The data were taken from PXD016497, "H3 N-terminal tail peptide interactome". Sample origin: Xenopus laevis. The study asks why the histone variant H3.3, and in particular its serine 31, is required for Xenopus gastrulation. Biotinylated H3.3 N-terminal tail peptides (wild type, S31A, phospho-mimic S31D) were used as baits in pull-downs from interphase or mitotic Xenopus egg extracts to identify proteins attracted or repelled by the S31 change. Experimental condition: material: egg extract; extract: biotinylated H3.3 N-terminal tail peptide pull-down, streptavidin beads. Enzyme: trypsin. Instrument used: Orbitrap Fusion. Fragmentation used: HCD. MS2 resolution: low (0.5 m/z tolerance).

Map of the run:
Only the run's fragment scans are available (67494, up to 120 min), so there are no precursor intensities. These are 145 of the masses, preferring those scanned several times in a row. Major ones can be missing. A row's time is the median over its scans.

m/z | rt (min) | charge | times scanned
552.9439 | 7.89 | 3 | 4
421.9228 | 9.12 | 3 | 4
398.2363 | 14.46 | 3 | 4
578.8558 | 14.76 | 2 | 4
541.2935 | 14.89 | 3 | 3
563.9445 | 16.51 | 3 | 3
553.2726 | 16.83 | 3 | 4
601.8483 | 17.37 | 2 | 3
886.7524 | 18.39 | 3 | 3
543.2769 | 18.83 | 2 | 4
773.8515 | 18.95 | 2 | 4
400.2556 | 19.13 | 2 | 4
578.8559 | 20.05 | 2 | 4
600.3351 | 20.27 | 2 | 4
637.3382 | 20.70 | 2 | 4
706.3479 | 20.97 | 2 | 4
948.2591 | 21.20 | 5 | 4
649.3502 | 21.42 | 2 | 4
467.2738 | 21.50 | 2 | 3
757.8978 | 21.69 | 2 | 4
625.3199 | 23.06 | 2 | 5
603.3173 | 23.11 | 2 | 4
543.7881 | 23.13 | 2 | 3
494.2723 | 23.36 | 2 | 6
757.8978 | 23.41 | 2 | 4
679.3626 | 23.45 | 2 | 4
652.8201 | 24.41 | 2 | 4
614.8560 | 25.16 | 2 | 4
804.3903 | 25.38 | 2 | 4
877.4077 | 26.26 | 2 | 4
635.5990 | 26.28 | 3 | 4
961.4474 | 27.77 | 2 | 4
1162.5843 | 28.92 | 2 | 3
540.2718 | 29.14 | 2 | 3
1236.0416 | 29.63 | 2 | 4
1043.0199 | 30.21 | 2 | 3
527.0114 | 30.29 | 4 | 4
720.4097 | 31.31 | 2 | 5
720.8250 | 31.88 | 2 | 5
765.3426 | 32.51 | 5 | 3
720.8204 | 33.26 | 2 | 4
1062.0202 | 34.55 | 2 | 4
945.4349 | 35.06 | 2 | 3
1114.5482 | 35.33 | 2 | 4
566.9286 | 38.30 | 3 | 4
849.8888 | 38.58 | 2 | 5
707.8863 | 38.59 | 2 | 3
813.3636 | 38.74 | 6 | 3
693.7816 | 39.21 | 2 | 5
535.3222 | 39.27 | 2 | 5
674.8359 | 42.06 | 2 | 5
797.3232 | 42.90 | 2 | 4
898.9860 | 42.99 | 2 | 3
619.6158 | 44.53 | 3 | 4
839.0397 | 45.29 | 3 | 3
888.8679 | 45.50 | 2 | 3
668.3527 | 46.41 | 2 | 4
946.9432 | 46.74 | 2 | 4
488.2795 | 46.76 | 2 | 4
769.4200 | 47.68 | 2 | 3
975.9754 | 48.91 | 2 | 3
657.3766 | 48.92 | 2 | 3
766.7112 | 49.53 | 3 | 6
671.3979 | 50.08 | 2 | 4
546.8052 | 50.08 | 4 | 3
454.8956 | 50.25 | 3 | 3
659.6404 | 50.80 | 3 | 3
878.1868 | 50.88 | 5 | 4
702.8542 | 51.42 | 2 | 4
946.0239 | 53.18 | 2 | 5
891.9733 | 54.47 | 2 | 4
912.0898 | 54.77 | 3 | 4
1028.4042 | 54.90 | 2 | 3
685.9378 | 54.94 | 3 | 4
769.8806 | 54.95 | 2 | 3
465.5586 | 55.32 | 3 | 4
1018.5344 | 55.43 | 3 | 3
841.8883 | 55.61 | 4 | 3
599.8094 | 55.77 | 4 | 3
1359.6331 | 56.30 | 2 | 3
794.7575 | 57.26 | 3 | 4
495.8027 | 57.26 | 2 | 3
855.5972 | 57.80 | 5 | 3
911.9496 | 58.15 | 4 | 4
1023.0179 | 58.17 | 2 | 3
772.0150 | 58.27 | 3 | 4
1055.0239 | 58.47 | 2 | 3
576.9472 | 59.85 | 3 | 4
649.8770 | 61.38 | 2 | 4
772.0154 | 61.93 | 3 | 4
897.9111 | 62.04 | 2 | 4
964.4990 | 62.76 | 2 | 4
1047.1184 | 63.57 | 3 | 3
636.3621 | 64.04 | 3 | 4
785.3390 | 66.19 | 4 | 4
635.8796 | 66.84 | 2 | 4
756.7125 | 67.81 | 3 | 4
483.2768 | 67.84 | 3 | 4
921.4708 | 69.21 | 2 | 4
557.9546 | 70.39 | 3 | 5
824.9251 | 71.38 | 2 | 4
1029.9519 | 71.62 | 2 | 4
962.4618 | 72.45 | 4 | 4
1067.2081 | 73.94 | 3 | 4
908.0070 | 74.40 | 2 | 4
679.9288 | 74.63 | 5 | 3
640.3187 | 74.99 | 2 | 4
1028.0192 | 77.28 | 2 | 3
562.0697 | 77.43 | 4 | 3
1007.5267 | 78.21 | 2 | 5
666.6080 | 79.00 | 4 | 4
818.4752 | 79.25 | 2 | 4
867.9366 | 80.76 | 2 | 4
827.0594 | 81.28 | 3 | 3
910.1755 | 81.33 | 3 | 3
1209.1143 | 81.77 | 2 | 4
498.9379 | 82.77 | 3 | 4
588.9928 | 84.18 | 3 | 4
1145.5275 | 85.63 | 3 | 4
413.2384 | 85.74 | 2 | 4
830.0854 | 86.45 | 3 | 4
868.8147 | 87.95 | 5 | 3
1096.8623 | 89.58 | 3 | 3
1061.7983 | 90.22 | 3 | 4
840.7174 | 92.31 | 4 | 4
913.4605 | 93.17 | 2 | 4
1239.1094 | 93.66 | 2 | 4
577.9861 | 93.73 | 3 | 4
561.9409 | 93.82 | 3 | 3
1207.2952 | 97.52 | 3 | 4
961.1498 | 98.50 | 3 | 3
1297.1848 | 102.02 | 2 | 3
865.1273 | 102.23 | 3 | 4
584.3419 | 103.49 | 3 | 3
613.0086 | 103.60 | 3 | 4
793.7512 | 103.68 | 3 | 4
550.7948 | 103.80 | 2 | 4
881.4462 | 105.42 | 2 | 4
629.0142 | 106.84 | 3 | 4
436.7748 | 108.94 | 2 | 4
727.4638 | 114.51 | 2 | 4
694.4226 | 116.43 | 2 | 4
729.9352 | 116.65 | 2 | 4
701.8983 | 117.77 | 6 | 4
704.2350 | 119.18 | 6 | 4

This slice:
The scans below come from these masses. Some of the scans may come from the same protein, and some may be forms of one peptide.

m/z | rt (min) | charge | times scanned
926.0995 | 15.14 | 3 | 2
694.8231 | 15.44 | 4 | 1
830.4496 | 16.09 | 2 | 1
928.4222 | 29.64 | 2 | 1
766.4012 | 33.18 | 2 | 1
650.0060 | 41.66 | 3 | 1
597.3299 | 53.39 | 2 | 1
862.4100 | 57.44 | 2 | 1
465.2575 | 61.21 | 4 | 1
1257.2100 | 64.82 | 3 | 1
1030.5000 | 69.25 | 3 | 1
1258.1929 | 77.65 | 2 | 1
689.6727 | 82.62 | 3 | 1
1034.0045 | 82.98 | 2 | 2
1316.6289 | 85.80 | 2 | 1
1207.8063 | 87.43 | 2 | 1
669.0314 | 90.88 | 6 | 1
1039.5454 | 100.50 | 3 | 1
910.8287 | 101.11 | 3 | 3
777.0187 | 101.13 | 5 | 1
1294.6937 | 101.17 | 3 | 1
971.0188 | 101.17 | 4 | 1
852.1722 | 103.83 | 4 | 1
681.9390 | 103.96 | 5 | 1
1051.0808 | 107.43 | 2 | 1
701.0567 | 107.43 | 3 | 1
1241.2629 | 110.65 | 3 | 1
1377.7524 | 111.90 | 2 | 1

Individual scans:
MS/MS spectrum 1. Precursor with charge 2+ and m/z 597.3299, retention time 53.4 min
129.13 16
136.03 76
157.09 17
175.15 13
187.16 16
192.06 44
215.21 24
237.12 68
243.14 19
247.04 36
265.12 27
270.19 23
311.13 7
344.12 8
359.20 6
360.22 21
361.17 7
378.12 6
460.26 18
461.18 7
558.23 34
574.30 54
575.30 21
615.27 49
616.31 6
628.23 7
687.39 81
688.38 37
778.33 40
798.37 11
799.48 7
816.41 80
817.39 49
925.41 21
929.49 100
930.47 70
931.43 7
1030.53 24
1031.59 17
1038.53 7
Matched peaks:
929.49 y8
687.39 y6
816.41 y7
930.47 y8 M+1
237.12 a2
574.30 y5
817.39 y7 M+1
688.38 y6 M+1
247.04 b2-H2O
265.12 b2
1030.53 y9
575.30 y5 M+1
360.22 b3-H2O
460.26 y4
1031.59 y9 M+1
157.09 y1-H2O
175.15 y1
798.37 y7-H2O
344.12 y6^2+
461.18 y4 M+1
359.20 y3
378.12 b3
Best hit: YTLEINTLAR, 99%
From: Arachidonate 12-lipoxygenase, 12R type S homeolog (alox12b.S, Q5FWK8)

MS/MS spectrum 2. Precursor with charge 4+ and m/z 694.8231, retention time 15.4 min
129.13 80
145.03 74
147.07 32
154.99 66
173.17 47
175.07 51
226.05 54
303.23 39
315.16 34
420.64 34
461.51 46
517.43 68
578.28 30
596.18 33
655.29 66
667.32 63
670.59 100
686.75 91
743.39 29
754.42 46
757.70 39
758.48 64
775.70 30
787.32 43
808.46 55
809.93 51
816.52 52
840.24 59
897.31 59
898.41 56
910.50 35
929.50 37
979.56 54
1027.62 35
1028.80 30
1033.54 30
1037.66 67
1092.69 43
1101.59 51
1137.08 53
Matched peaks:
145.03 a2
840.24 y7
897.31 y8
979.56 y17^2+
175.07 y1
173.17 b2
787.32 y21^3+
303.23 y2
578.28 b17-H2O^3+
743.39 y6
Best hit: ATASSSAQDTDQHLAEHEGPPLTEQR, 90%
From: COP9 signalosome subunit 7B L homeolog isoform X1 (cops7b.L, A0A8J0U824)

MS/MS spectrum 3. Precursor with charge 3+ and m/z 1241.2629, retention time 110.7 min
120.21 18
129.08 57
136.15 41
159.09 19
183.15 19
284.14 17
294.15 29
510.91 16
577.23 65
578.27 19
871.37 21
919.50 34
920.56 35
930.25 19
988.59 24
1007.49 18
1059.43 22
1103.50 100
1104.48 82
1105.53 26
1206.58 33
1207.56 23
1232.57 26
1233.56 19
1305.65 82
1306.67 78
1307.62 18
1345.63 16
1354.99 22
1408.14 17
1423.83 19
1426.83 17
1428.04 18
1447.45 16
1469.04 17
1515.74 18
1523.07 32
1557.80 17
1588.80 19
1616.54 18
Matched peaks:
1103.50 y9
1104.48 y9 M+1
1305.65 b12
1306.67 b12 M+1
577.23 y4
129.08 y1-H2O
136.15 imm. Y
919.50 y7
1206.58 b11
294.15 y2
1232.57 y10
988.59 b9 or y8-H2O
1207.56 b11 M+1
1059.43 b10
871.37 b8-H2O
159.09 imm. W
578.27 y4 M+1
1233.56 y10 M+1
120.21 imm. F
1515.74 b14
1408.14 y25-H2O^2+
1345.63 y11
Best hit: KIGYNPDTVAFVPISGWNGDNMLEPSPNMPWFK, 90%
From: Elongation factor 1-alpha, somatic form (eef1as, P13549)

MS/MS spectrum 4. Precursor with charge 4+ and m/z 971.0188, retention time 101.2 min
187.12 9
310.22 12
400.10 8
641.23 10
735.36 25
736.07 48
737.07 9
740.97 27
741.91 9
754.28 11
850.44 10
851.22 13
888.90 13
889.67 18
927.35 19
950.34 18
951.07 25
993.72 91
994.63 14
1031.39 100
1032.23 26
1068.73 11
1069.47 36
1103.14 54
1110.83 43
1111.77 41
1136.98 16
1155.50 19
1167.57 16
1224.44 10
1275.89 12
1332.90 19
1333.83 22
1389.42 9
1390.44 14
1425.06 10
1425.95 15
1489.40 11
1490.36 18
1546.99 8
Matched peaks:
1031.39 y27^3+
1110.83 y19^2+
740.97 y19^3+
735.36 y12^2+ or y19-NH3^3+
1332.90 y23^2+
950.34 y25^3+
1167.57 y20^2+
888.90 y23^3+
310.22 y2
1489.40 y26^2+
1068.73 y28^3+
1425.06 y25^2+
187.12 b2
1389.42 y24^2+
400.10 b5-H2O
Best hit: EGSGSGTTLLEALDCILPPSRPTDKPLRLPLQDVYK isolated at M+1, 90%
From: Elongation factor 1-alpha, somatic form (eef1as, P13549)

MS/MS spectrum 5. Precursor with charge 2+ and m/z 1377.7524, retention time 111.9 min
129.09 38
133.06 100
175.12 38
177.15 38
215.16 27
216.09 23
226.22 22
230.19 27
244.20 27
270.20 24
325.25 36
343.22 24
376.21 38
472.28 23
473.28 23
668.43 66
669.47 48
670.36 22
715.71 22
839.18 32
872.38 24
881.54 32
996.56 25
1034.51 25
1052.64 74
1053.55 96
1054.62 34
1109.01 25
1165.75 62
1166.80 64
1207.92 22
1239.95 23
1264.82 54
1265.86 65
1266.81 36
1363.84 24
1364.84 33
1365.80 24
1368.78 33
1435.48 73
Matched peaks:
1052.64 y11
668.43 y6
1165.75 y12
1264.82 y13
175.12 y1
325.25 b3-H2O
881.54 y9
230.19 b2
1363.84 y14
343.22 b3
472.28 y4
Best hit: QTLIGPDGFFDQAVVIGNGGVPVLLAR isolated at M+1, 65% / QTLIGPDGFFDQAVVIGN(deam)GGVPVLLAR, 25%
Either deamidation, or the instrument picked a heavier isotope.
From: Arachidonate 12-lipoxygenase, 12R type S homeolog (alox12b.S, Q5FWK8)

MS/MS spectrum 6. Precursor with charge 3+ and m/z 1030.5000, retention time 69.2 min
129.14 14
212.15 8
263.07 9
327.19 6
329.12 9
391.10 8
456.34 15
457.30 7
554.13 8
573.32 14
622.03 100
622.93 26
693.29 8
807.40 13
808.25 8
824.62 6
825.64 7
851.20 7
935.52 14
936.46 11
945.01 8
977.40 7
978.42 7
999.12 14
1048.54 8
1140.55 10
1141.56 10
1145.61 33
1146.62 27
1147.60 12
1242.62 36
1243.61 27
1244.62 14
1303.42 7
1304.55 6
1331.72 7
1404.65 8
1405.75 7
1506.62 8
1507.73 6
Matched peaks:
622.03 y10^2+
1242.62 y10
1145.61 y9
1243.61 y10 M+1
1146.62 y9 M+1
129.14 a2
935.52 y7
573.32 y9^2+
807.40 y6
936.46 y7 M+1
329.12 b4
808.25 y6 M+1
1048.54 y8
693.29 y5
978.42 y26^3+
1331.72 y23^2+
Best hit: VGGDVNCLTDPNFKGICNPPLQNNLQYR, 90%
From: LOC398743 protein (upk3a.L, Q75W53)

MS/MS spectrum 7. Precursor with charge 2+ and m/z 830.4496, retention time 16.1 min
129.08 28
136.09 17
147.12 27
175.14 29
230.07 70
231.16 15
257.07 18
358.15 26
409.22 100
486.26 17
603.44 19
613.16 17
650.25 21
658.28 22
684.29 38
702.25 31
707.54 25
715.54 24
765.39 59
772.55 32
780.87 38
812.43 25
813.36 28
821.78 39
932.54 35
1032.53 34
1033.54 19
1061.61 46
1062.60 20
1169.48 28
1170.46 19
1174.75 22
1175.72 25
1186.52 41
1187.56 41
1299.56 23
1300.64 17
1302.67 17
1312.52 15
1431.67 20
Matched peaks:
230.07 b2
1061.61 y9
821.78 p-H2O^2+
932.54 y8
702.25 y6
129.08 y1-H2O
147.12 y1
358.15 b3
812.43 b7-NH3
1174.75 y10
1062.60 y9 M+1
603.44 y5
486.26 b4
1302.67 y11
Best hit: TQQQIETEVTNIKK, 99%
From: COP9 signalosome subunit 7B L homeolog isoform X1 (cops7b.L, A0A8J0U824)

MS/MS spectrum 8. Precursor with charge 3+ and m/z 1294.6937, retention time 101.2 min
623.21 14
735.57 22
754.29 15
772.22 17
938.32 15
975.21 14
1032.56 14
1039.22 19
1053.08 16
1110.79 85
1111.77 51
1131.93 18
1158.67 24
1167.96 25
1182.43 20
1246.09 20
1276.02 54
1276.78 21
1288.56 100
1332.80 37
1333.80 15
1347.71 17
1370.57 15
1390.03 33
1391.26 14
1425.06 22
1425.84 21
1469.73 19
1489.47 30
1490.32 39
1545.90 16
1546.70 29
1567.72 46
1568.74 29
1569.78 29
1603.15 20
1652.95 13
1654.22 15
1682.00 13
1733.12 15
Matched peaks:
1110.79 y19^2+
1332.80 y23^2+
1489.47 y26^2+
735.57 y12^2+
1425.06 y25^2+
1469.73 y12
772.22 b9-H2O
1053.08 y18-H2O^2+
1545.90 y27^2+
623.21 y10^2+
1032.56 b11
1652.95 y29^2+
Best hit: EGSGSGTTLLEALDCILPPSRPTDKPLRLPLQDVYK isolated at M+2, 90%
From: Elongation factor 1-alpha, somatic form (eef1as, P13549)

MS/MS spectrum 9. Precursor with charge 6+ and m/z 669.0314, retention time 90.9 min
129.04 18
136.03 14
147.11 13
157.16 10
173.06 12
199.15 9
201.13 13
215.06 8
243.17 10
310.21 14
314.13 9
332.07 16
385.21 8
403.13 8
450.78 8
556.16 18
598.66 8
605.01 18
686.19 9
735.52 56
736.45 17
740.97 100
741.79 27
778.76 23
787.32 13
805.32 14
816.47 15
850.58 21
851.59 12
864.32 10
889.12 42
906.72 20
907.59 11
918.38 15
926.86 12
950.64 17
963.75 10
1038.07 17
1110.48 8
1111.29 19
Matched peaks:
740.97 y19^3+
735.52 y12^2+
889.12 y23^3+
778.76 y20^3+
850.58 y22^3+
129.04 y1-H2O
816.47 y21^3+
918.38 b10
310.21 y2
805.32 b9
136.03 imm. Y
787.32 b9-H2O
147.11 y1
926.86 y24^3+
686.19 b8-H2O
385.21 b4-NH3
1110.48 y19^2+
403.13 b9^2+
Best hit: KEGSGSGTTLLEALDCILPPSRPTDKPLRLPLQDVYK isolated at M+1, 90%
From: Elongation factor 1-alpha, somatic form (eef1as, P13549)

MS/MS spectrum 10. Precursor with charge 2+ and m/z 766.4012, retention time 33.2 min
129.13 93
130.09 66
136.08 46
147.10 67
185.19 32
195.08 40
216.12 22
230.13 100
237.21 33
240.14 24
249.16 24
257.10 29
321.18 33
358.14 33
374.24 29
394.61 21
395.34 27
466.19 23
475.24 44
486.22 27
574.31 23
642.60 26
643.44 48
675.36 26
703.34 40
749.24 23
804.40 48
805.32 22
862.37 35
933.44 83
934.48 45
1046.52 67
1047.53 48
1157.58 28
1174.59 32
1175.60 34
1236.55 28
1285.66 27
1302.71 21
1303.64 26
Relative to scan 7, this peptide measures about 128.10 Da lighter. The peaks in common include scan 7's b2, b3, b4 and y1. Shifted by that mass: that scan's y5 to 475.24 (y4 here), y6 to 574.31 (y5 here), y8 to 804.40 (y7 here), y9 to 933.44 (y8 here), y10 to 1046.52 (y9 here).
Matched peaks:
230.13 b2
129.13 y1-H2O
933.44 y8
1046.52 y9
147.10 y1
804.40 y7
1047.53 y9 M+1
934.48 y8 M+1
475.24 y4
703.34 y6
358.14 b3
1174.59 y10
374.24 y3
1157.58 y10-NH3
486.22 b4
1285.66 y11-NH3
574.31 y5
805.32 y7 M+1
1302.71 y11
Best hit: TQQQIETEVTNIK, 99%
From: COP9 signalosome subunit 7B L homeolog isoform X1 (cops7b.L, A0A8J0U824)

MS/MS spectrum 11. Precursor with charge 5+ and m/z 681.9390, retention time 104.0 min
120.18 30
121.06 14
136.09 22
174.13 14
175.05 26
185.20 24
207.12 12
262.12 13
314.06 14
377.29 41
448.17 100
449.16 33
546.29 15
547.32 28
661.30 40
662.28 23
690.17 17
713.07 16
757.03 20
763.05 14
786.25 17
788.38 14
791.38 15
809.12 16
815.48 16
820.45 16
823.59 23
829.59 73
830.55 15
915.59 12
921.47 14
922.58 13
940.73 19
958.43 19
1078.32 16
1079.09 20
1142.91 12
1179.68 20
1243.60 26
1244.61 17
Matched peaks:
448.17 y4
377.29 y3
661.30 y6
449.16 y4 M+1
547.32 y5
175.05 y1
136.09 imm. Y
786.25 b20^3+
791.38 y7-NH3
921.47 y8
174.13 a2
788.38 y14^2+
314.06 b3-NH3
1142.91 b19^2+
Best hit: NSEFQVHEIVSHFLYTHLCAEIFNVATTR, 90%
From: Arachidonate 12-lipoxygenase, 12R type S homeolog (alox12b.S, Q5FWK8)

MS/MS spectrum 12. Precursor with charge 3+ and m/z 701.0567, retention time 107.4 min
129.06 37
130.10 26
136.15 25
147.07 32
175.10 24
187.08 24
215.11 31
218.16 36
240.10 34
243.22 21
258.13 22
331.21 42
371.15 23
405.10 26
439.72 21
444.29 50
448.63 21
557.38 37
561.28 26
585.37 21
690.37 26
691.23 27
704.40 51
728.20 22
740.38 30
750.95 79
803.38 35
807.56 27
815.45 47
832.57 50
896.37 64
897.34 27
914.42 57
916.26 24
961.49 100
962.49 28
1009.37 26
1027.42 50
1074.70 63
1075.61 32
Matched peaks:
961.49 y8
896.37 b9-H2O
1074.70 y9
914.42 b9
704.40 y6
444.29 y4
1027.42 b10
832.57 y7
815.45 y7-NH3
331.21 y3
557.38 y5
129.06 y1-H2O
218.16 y2
1075.61 y9 M+1
147.07 y1
740.38 b7
962.49 y8 M+1
897.34 b9-H2O M+1
690.37 b13-H2O^2+
371.15 b7^2+
585.37 y10-H2O^2+
448.63 b9-H2O^2+
Best hit: (ac)-AGEQKPSSSILEQFILLAK, 98%
From: a variant or close relative of COP9 signalosome subunit 7B L homeolog isoform X1 (cops7b.L, A0A8J0U824)

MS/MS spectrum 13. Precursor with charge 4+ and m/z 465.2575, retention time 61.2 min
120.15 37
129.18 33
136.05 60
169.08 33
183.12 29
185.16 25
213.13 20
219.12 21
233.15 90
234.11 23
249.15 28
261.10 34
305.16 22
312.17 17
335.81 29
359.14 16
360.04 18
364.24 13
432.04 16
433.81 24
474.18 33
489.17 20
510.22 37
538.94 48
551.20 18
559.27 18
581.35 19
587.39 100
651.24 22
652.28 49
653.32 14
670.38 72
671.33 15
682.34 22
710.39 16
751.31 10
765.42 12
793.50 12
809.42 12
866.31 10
Matched peaks:
587.39 y10^2+
136.05 imm. Y
538.94 y9^2+
510.22 y4
129.18 y1-H2O
185.16 a2
433.81 y7^2+
213.13 b2
312.17 b3
866.31 y7
751.31 y6
Best hit: DPVPYLPPLDKLPHEK, 99%
From: U1 small nuclear ribonucleoprotein 70 kDa (snrnp70, P09406)

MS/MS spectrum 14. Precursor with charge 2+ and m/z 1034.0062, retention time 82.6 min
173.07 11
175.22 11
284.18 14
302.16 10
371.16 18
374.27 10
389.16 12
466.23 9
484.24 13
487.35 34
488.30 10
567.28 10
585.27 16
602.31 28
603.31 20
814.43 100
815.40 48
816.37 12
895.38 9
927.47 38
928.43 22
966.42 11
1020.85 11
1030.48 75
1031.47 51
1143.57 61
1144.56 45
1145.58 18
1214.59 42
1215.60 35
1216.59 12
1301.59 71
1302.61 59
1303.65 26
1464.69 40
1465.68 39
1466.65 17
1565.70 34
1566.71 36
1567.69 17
Matched peaks:
814.43 y7
1030.48 y9
1301.59 y12
1143.57 y10
1302.61 y12 M+1
1031.47 y9 M+1
815.40 y7 M+1
1144.56 y10 M+1
1214.59 y11
1464.69 y13
927.47 y8
1566.71 y14 M+1
1215.60 y11 M+1
1565.70 y14
487.35 y4
602.31 y5
928.43 y8 M+1
603.31 b6
371.16 b4-H2O
585.27 b6-H2O or y5-NH3
284.18 b3-H2O
484.24 b5-H2O
389.16 b4
173.07 b2
175.22 y1
488.30 y4 M+1
374.27 y3
302.16 b3
Best hit: ATESLTYSALCLPDDIQAR, 99%
From: Arachidonate 12-lipoxygenase, 12R type S homeolog (alox12b.S, Q5FWK8)

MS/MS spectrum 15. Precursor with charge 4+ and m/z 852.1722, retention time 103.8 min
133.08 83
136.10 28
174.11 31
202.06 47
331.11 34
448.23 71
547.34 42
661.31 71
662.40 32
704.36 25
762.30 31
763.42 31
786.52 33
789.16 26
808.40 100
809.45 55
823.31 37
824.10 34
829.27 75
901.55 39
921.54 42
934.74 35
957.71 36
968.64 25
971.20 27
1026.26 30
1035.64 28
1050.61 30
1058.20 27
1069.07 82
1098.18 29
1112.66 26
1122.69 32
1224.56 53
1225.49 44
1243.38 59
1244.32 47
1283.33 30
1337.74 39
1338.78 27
The same neutral mass as scan 11, in a different charge state and at about the same time. The peaks in common include that scan's y4, y5, y6 and y8.
Matched peaks:
808.40 y7
829.27 b21^3+
661.31 y6
448.23 y4
1243.38 b21^2+
809.45 y7 M+1
1224.56 y11
202.06 b2
1225.49 y11 M+1
547.34 y5
921.54 y8
1337.74 y12
331.11 b3
662.40 y6 M+1
762.30 b19^3+
174.11 a2
1026.26 b17-H2O^2+ or y26^3+
1050.61 y9
1098.18 y28^3+
136.10 imm. Y
1338.78 y12 M+1
704.36 b12^2+
Best hit: NSEFQVHEIVSHFLYTHLCAEIFNVATTR, 99%
From: Arachidonate 12-lipoxygenase, 12R type S homeolog (alox12b.S, Q5FWK8)

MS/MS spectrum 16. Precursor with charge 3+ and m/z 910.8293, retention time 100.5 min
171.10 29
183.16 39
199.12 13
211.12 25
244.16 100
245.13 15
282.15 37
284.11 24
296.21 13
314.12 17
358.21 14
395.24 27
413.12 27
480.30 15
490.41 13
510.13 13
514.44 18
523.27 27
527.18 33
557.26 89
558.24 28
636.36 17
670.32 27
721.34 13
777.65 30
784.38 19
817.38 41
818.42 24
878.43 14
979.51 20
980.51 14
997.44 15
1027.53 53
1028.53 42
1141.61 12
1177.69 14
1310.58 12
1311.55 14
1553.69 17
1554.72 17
Matched peaks:
244.16 y2
557.26 y5
1027.53 y9
1028.53 y9 M+1
817.38 y7
777.65 y14^2+
171.10 a2
558.24 y5 M+1
670.32 y6
818.42 y7 M+1
514.44 y9^2+
1553.69 y14
1554.72 y14 M+1
480.30 b5
1177.69 b11
199.12 b2
296.21 b3
721.34 b7
1141.61 y10
Best hit: VVPIAIQLNQTPGEENPIFLPTDPK, 90%
From: Arachidonate 12-lipoxygenase, 12R type S homeolog (alox12b.S, Q5FWK8)

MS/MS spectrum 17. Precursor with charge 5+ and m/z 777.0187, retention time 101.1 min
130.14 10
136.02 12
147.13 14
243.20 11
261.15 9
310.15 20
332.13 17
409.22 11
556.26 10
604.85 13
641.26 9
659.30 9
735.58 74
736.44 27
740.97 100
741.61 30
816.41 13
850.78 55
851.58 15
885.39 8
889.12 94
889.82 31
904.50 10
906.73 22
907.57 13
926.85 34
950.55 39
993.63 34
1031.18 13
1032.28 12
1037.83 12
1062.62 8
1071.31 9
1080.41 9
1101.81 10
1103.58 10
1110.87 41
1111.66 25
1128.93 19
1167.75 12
Matched peaks:
740.97 y19^3+
889.12 y23^3+
735.58 y12^2+
850.78 y22^3+
1110.87 y19^2+
950.55 y25^3+
926.85 y24^3+
993.63 y26^3+
310.15 y2
147.13 y1
1031.18 y27^3+
816.41 y21^3+
136.02 imm. Y
409.22 y3
130.14 y1-NH3
1101.81 y19-H2O^2+
1103.58 b12
659.30 b8-H2O
885.39 b10-H2O
Best hit: EGSGSGTTLLEALDCILPPSRPTDKPLRLPLQDVYK isolated at M+1, 85% / another sequence or form, 15%
From: Elongation factor 1-alpha, somatic form (eef1as, P13549)

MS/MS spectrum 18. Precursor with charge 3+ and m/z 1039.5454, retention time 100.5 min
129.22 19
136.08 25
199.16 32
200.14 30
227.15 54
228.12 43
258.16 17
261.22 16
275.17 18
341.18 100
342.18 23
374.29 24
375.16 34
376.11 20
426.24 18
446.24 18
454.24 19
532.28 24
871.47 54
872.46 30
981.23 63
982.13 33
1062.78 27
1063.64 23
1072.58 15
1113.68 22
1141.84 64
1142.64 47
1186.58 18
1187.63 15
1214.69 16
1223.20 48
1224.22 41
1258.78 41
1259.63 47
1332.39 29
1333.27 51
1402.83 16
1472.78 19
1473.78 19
Matched peaks:
341.18 b3
1141.84 y21^2+
981.23 y18^2+
227.15 b2
871.47 y8
1223.20 y22^2+
1258.78 y23^2+
199.16 a2
872.46 y8 M+1
1332.39 y24^2+
1062.78 y19^2+
136.08 imm. Y
374.29 y3
532.28 y5
1473.78 y14 M+1
454.24 b4
1472.78 y14
426.24 a4
1186.58 y11
275.17 y2
258.16 y2-NH3
1187.63 y11 M+1
Best hit: LLNLFAYGTYPDYIASKDSLPELSAVQK, 99%
From: COP9 signalosome subunit 7B L homeolog isoform X1 (cops7b.L, A0A8J0U824)

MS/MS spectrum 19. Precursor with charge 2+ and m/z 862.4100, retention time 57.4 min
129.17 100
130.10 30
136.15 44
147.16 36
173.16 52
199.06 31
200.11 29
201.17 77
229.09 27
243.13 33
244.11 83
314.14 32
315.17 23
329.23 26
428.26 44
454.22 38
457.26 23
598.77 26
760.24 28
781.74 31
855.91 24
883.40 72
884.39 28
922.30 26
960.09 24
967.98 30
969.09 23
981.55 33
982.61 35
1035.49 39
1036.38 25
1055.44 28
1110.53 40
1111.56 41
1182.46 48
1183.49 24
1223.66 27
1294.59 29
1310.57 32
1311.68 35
Matched peaks:
129.17 y1-H2O
244.11 y2-H2O
201.17 b2
173.16 a2
1182.46 y10
1035.49 y9
147.16 y1
1310.57 y11
922.30 y8
1036.38 y9 M+1
1183.49 y10 M+1
Best hit: SIVNQFLEENSSNDK, 90%
From: RNA/RNP complex-1-interacting phosphatase (XELAEV_18020380mg, A0A974D7P7)

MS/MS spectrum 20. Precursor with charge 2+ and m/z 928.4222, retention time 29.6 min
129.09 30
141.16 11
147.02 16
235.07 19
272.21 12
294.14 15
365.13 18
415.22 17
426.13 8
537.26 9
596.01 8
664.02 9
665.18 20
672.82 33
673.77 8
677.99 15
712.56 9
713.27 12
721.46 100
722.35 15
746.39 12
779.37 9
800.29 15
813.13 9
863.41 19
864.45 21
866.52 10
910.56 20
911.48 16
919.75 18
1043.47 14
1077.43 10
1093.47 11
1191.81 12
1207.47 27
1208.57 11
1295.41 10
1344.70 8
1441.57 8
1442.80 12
Matched peaks:
721.46 y13^2+
672.82 y12^2+
129.09 y1-H2O
1207.47 y11
665.18 y6
365.13 y3
415.22 b3
147.02 y1
294.14 y2
272.21 a2
746.39 b13^2+ or b6-NH3
1093.47 y10
1208.57 y11 M+1
537.26 y5
1441.57 y13
1344.70 y12
426.13 y8^2+
Best hit: IWDPHNDQNAQGDAFK, 99%
From: U1 small nuclear ribonucleoprotein 70 kDa (snrnp70, P09406)

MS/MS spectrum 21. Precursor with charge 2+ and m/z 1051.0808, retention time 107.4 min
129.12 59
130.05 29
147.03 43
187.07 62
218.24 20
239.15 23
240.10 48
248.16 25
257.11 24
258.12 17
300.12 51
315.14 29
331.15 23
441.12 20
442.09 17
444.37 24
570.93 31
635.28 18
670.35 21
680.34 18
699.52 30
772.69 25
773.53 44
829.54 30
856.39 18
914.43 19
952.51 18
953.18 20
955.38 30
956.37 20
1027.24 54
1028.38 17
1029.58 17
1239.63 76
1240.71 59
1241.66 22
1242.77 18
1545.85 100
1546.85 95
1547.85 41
The same neutral mass as scan 12, at another charge and at about the same time. Recurring here: scan 12's b9, y1, y2, y3 and y4.
Matched peaks:
1545.85 y14
1546.85 y14 M+1
129.12 y1-H2O
300.12 b3
773.53 y14^2+
147.03 y1
570.93 b11^2+
699.52 b13^2+
829.54 b15^2+
444.37 y4
331.15 y3
218.24 y2
914.43 b9
635.28 b6-H2O
Best hit: (ac)-AGEQKPSSSILEQFILLAK, 99%
From: a variant or close relative of COP9 signalosome subunit 7B L homeolog isoform X1 (cops7b.L, A0A8J0U824)

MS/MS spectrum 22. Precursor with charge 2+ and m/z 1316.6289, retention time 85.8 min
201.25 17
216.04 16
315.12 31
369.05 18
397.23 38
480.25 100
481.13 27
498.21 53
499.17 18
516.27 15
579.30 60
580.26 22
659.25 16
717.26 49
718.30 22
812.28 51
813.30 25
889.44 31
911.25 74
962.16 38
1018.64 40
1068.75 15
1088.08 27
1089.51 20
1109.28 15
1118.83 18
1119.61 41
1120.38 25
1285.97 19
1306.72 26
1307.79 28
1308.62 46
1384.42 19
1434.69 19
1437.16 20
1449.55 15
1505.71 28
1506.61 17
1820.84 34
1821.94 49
Matched peaks:
480.25 b5-H2O
911.25 y16^2+
579.30 b6-H2O
498.21 b5
812.28 b8
717.26 y5
1119.61 y9
1018.64 y8 or y18^2+
397.23 b4
1820.84 y16
889.44 y7
1505.71 y13
1307.79 p-H2O^2+
813.30 b8 M+1
718.30 y5 M+1
1434.69 y12
1118.83 y20^2+
369.05 a4
499.17 b5 M+1
1506.61 y13 M+1
1109.28 b11-H2O or y20-H2O^2+
Best hit: (pyro)-QDAVTVNTPAFAESVTEGDVRWEK, 90%
From: Dihydrolipoyllysine-residue succinyltransferase component of 2-oxoglutarate dehydrogenase complex, mitochondrial (dlst.L, A0A8J0TJJ4)

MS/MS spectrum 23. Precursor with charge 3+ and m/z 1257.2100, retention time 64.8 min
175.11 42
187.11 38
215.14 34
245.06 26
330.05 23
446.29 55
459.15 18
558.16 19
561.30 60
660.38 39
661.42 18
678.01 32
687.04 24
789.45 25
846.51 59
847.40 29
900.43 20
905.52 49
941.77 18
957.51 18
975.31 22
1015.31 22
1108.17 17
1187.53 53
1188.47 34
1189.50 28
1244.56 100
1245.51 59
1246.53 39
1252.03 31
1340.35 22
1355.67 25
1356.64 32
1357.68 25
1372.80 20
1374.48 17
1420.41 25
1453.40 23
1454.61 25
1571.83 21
Matched peaks:
1244.56 y12
561.30 y5
846.51 y8
1245.51 y12 M+1
446.29 y4
1187.53 y11
175.11 y1
660.38 y6
187.11 a2
215.14 b2
1188.47 y11 M+1
678.01 b11^2+
847.40 y8 M+1
1355.67 y13-NH3
789.45 y7
687.04 y13^2+
1340.35 b24^2+
1372.80 y13
558.16 b5
957.51 y9-H2O
661.42 y6 M+1
Best hit: VDVDEYDENKFVDEEEAGEGQQGPDEGEVDSAIR, 90%
From: Actin-related protein 2/3 complex subunit 5-A (arpc5-a, Q68FI4) (or a close relative)

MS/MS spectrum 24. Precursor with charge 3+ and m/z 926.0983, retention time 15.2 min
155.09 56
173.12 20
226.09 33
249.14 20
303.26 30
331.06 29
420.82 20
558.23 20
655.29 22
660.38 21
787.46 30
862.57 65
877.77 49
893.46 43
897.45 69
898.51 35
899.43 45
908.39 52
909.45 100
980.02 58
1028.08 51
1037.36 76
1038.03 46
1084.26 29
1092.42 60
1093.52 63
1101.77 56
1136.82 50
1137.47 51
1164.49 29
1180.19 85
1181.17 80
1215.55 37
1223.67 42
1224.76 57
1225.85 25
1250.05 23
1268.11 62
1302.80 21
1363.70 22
Same neutral mass as scan 2, in a different charge state and at about the same time. Recurring here: that scan's b2, y2, y8 and y21^3+.
Matched peaks:
1180.19 y21^2+
1037.36 y18^2+
897.45 y8
155.09 b2-H2O
1136.82 y20^2+
1223.67 y22^2+
898.51 y8 M+1
226.09 b3-H2O
303.26 y2
787.46 y21^3+
1164.49 b23-NH3^2+ or b23-H2O^2+
331.06 b4
1363.70 y12
1302.80 y24^2+
173.12 b2
558.23 b7-H2O
420.82 y7^2+
Best hit: ATASSSAQDTDQHLAEHEGPPLTEQR, 90%
From: COP9 signalosome subunit 7B L homeolog isoform X1 (cops7b.L, A0A8J0U824)

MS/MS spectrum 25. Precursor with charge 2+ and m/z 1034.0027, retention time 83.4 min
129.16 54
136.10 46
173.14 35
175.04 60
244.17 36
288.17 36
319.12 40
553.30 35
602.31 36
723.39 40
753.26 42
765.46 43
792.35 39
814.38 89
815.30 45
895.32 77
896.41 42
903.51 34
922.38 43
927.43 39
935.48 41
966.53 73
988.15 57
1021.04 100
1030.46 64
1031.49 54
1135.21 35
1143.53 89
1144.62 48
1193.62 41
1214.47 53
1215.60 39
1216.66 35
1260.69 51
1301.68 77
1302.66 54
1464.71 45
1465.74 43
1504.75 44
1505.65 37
Same precursor as scan 14. Recurring here: scan 14's y5, y7, y8, y9, y10, y11, y12 and y13.
Matched peaks:
814.38 y7
1143.53 y10
1301.68 y12
1030.46 y9
175.04 y1
1302.66 y12 M+1
1214.47 y11
1144.62 y10 M+1
136.10 imm. Y
1464.71 y13
815.30 y7 M+1
927.43 y8
1215.60 y11 M+1
602.31 y5
173.14 b2
Best hit: ATESLTYSALCLPDDIQAR, 99%
From: Arachidonate 12-lipoxygenase, 12R type S homeolog (alox12b.S, Q5FWK8)

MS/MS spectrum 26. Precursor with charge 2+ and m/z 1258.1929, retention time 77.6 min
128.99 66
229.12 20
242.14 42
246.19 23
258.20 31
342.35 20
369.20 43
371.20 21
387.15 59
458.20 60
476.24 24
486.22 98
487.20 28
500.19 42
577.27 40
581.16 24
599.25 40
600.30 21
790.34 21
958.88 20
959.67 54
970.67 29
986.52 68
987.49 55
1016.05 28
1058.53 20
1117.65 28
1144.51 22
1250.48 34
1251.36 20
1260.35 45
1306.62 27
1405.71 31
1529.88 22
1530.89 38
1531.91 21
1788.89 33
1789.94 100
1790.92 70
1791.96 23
Matched peaks:
486.22 b5
986.52 y9
128.99 y1-H2O
458.20 a5 or y4-H2O
387.15 b4
987.49 y9 M+1
369.20 b4-H2O
577.27 y5
599.25 b6
1788.89 y17
1016.05 y19^2+
487.20 b5 M+1
476.24 y4
581.16 b6-H2O
246.19 y2
1144.51 y22^2+
1529.88 b15
790.34 y7
600.30 b6 M+1
229.12 b2
958.88 y18^2+
Best hit: VETGVIKPGMVVTFAPVNVTTEVK, 45% / VETGVLKPGMVVTFAPVNVTTEVK, 45%
The sequence fits with Ile and with Leu.
From: Elongation factor 1-alpha, somatic form (eef1as, P13549)

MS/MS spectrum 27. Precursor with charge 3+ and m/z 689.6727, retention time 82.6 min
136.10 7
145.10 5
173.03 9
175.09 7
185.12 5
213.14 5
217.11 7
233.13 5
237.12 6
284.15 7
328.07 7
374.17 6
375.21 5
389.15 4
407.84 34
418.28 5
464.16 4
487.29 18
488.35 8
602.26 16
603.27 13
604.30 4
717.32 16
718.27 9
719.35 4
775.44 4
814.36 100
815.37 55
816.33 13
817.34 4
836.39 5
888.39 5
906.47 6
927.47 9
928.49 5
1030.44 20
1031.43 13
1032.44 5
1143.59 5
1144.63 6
The same neutral mass as scan 14, at another charge and at about the same time. Shared peaks include that scan's y1, y3, y4, y5, y7, y8, y9 and y10.
Matched peaks:
814.36 y7
815.37 y7 M+1
407.84 y7^2+
1030.44 y9
487.29 y4
717.32 y6
602.26 y5
1031.43 y9 M+1
927.47 y8
173.03 b2
718.27 y6 M+1
488.35 y4 M+1
284.15 b3-H2O
175.09 y1
136.10 imm. Y
374.17 y3
906.47 b9-H2O
1143.59 y10
145.10 a2
928.49 y8 M+1
464.16 y8^2+
389.15 b4
Best hit: ATESLTYSALCLPDDIQAR, 99%
From: Arachidonate 12-lipoxygenase, 12R type S homeolog (alox12b.S, Q5FWK8)

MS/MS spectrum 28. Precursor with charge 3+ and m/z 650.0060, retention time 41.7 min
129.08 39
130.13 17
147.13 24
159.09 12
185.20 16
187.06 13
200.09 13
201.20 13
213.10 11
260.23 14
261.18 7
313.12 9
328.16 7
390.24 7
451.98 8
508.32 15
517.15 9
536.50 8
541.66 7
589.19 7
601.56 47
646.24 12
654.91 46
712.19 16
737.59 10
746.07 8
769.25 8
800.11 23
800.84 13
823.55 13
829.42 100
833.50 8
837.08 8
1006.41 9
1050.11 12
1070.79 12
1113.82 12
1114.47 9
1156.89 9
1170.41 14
Matched peaks:
601.56 y16-H2O^3+ or b16^3+
654.91 y11^2+
129.08 y1-H2O
147.13 y1
712.19 y12^2+
508.32 b5-NH3
260.23 y2
200.09 b2
737.59 b7
313.12 b3
769.25 y13^2+
328.16 y8^3+
589.19 y5
Best hit: QALVLDPDNETYKSNLK, 99%
From: Small glutamine-rich tetratricopeptide repeat-containing protein alpha (XELAEV_18006214mg, A0A974E075)

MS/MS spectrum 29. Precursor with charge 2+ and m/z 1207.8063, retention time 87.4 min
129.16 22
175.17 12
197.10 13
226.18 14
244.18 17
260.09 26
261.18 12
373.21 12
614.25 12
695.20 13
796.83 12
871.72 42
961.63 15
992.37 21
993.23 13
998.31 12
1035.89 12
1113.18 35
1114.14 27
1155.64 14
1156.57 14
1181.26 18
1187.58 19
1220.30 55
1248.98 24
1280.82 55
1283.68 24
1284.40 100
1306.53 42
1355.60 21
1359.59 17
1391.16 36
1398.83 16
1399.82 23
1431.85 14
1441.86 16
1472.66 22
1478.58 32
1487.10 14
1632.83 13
Matched peaks: -
Best hit: not identified

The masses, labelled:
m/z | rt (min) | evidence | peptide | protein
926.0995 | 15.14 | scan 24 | ATASSSAQDTDQHLAEHEGPPLTEQR | cops7b.L
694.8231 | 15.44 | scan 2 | ATASSSAQDTDQHLAEHEGPPLTEQR | cops7b.L
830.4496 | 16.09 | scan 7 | TQQQIETEVTNIKK | cops7b.L
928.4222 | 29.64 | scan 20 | IWDPHNDQNAQGDAFK | snrnp70
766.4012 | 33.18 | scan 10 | TQQQIETEVTNIK | cops7b.L
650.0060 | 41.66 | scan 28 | QALVLDPDNETYKSNLK | Small glutamine-rich tetratricopeptide repeat-containing protein alpha (A0A974E075)
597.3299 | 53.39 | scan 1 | YTLEINTLAR | alox12b.S
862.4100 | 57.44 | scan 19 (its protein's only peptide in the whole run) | SIVNQFLEENSSNDK | RNA/RNP complex-1-interacting phosphatase (A0A974D7P7) (rests on one peptide)
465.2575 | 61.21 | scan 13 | DPVPYLPPLDKLPHEK | snrnp70
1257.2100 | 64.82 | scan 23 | VDVDEYDENKFVDEEEAGEGQQGPDEGEVDSAIR | arpc5-a (or a close relative)
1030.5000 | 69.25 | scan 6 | VGGDVNCLTDPNFKGICNPPLQNNLQYR | upk3a.L
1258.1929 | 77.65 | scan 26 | VETGVIKPGMVVTFAPVNVTTEVK (I or L uncertain) | eef1as
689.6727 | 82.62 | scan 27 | ATESLTYSALCLPDDIQAR | alox12b.S
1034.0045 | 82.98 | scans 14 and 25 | ATESLTYSALCLPDDIQAR | alox12b.S
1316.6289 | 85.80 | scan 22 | (pyro)-QDAVTVNTPAFAESVTEGDVRWEK | dlst.L
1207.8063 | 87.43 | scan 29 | no label | -
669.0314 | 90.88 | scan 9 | KEGSGSGTTLLEALDCILPPSRPTDKPLRLPLQDVYK isolated at M+1 | eef1as
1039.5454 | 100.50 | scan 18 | LLNLFAYGTYPDYIASKDSLPELSAVQK | cops7b.L
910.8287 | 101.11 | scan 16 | VVPIAIQLNQTPGEENPIFLPTDPK | alox12b.S
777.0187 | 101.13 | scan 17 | EGSGSGTTLLEALDCILPPSRPTDKPLRLPLQDVYK isolated at M+1 | eef1as
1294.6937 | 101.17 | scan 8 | EGSGSGTTLLEALDCILPPSRPTDKPLRLPLQDVYK isolated at M+2 | eef1as
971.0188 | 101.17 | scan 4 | EGSGSGTTLLEALDCILPPSRPTDKPLRLPLQDVYK isolated at M+1 | eef1as
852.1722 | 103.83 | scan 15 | NSEFQVHEIVSHFLYTHLCAEIFNVATTR | alox12b.S
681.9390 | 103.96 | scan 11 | NSEFQVHEIVSHFLYTHLCAEIFNVATTR | alox12b.S
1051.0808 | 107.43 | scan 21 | (ac)-AGEQKPSSSILEQFILLAK | a variant or close relative of cops7b.L
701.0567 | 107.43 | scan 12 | (ac)-AGEQKPSSSILEQFILLAK | a variant or close relative of cops7b.L
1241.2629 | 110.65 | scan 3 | KIGYNPDTVAFVPISGWNGDNMLEPSPNMPWFK | eef1as
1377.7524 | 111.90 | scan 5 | QTLIGPDGFFDQAVVIGNGGVPVLLAR isolated at M+1 (uncertain) | alox12b.S

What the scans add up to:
- Scans 1, 5, 11, 14, 15, 16, 25 and 27: 5 peptides of Arachidonate 12-lipoxygenase, 12R type S homeolog (alox12b.S, Q5FWK8). These scans cover residues 320-344, 356-384 and 402-457 of its 670 residues.
- Scans 2, 7, 10, 12, 18, 21 and 24: 5 peptides of COP9 signalosome subunit 7B L homeolog isoform X1 (cops7b.L, A0A8J0U824) or of its close relatives.
- Scans 3, 4, 8, 9, 17 and 26: 4 peptides of Elongation factor 1-alpha, somatic form (eef1as, P13549). These scans cover residues 180-212, 219-255 and 267-290 of its 462 residues.
- Scans 13 and 20: 2 peptides of U1 small nuclear ribonucleoprotein 70 kDa (snrnp70, P09406). These scans cover residues 17-32 and 88-103 of its 471 residues.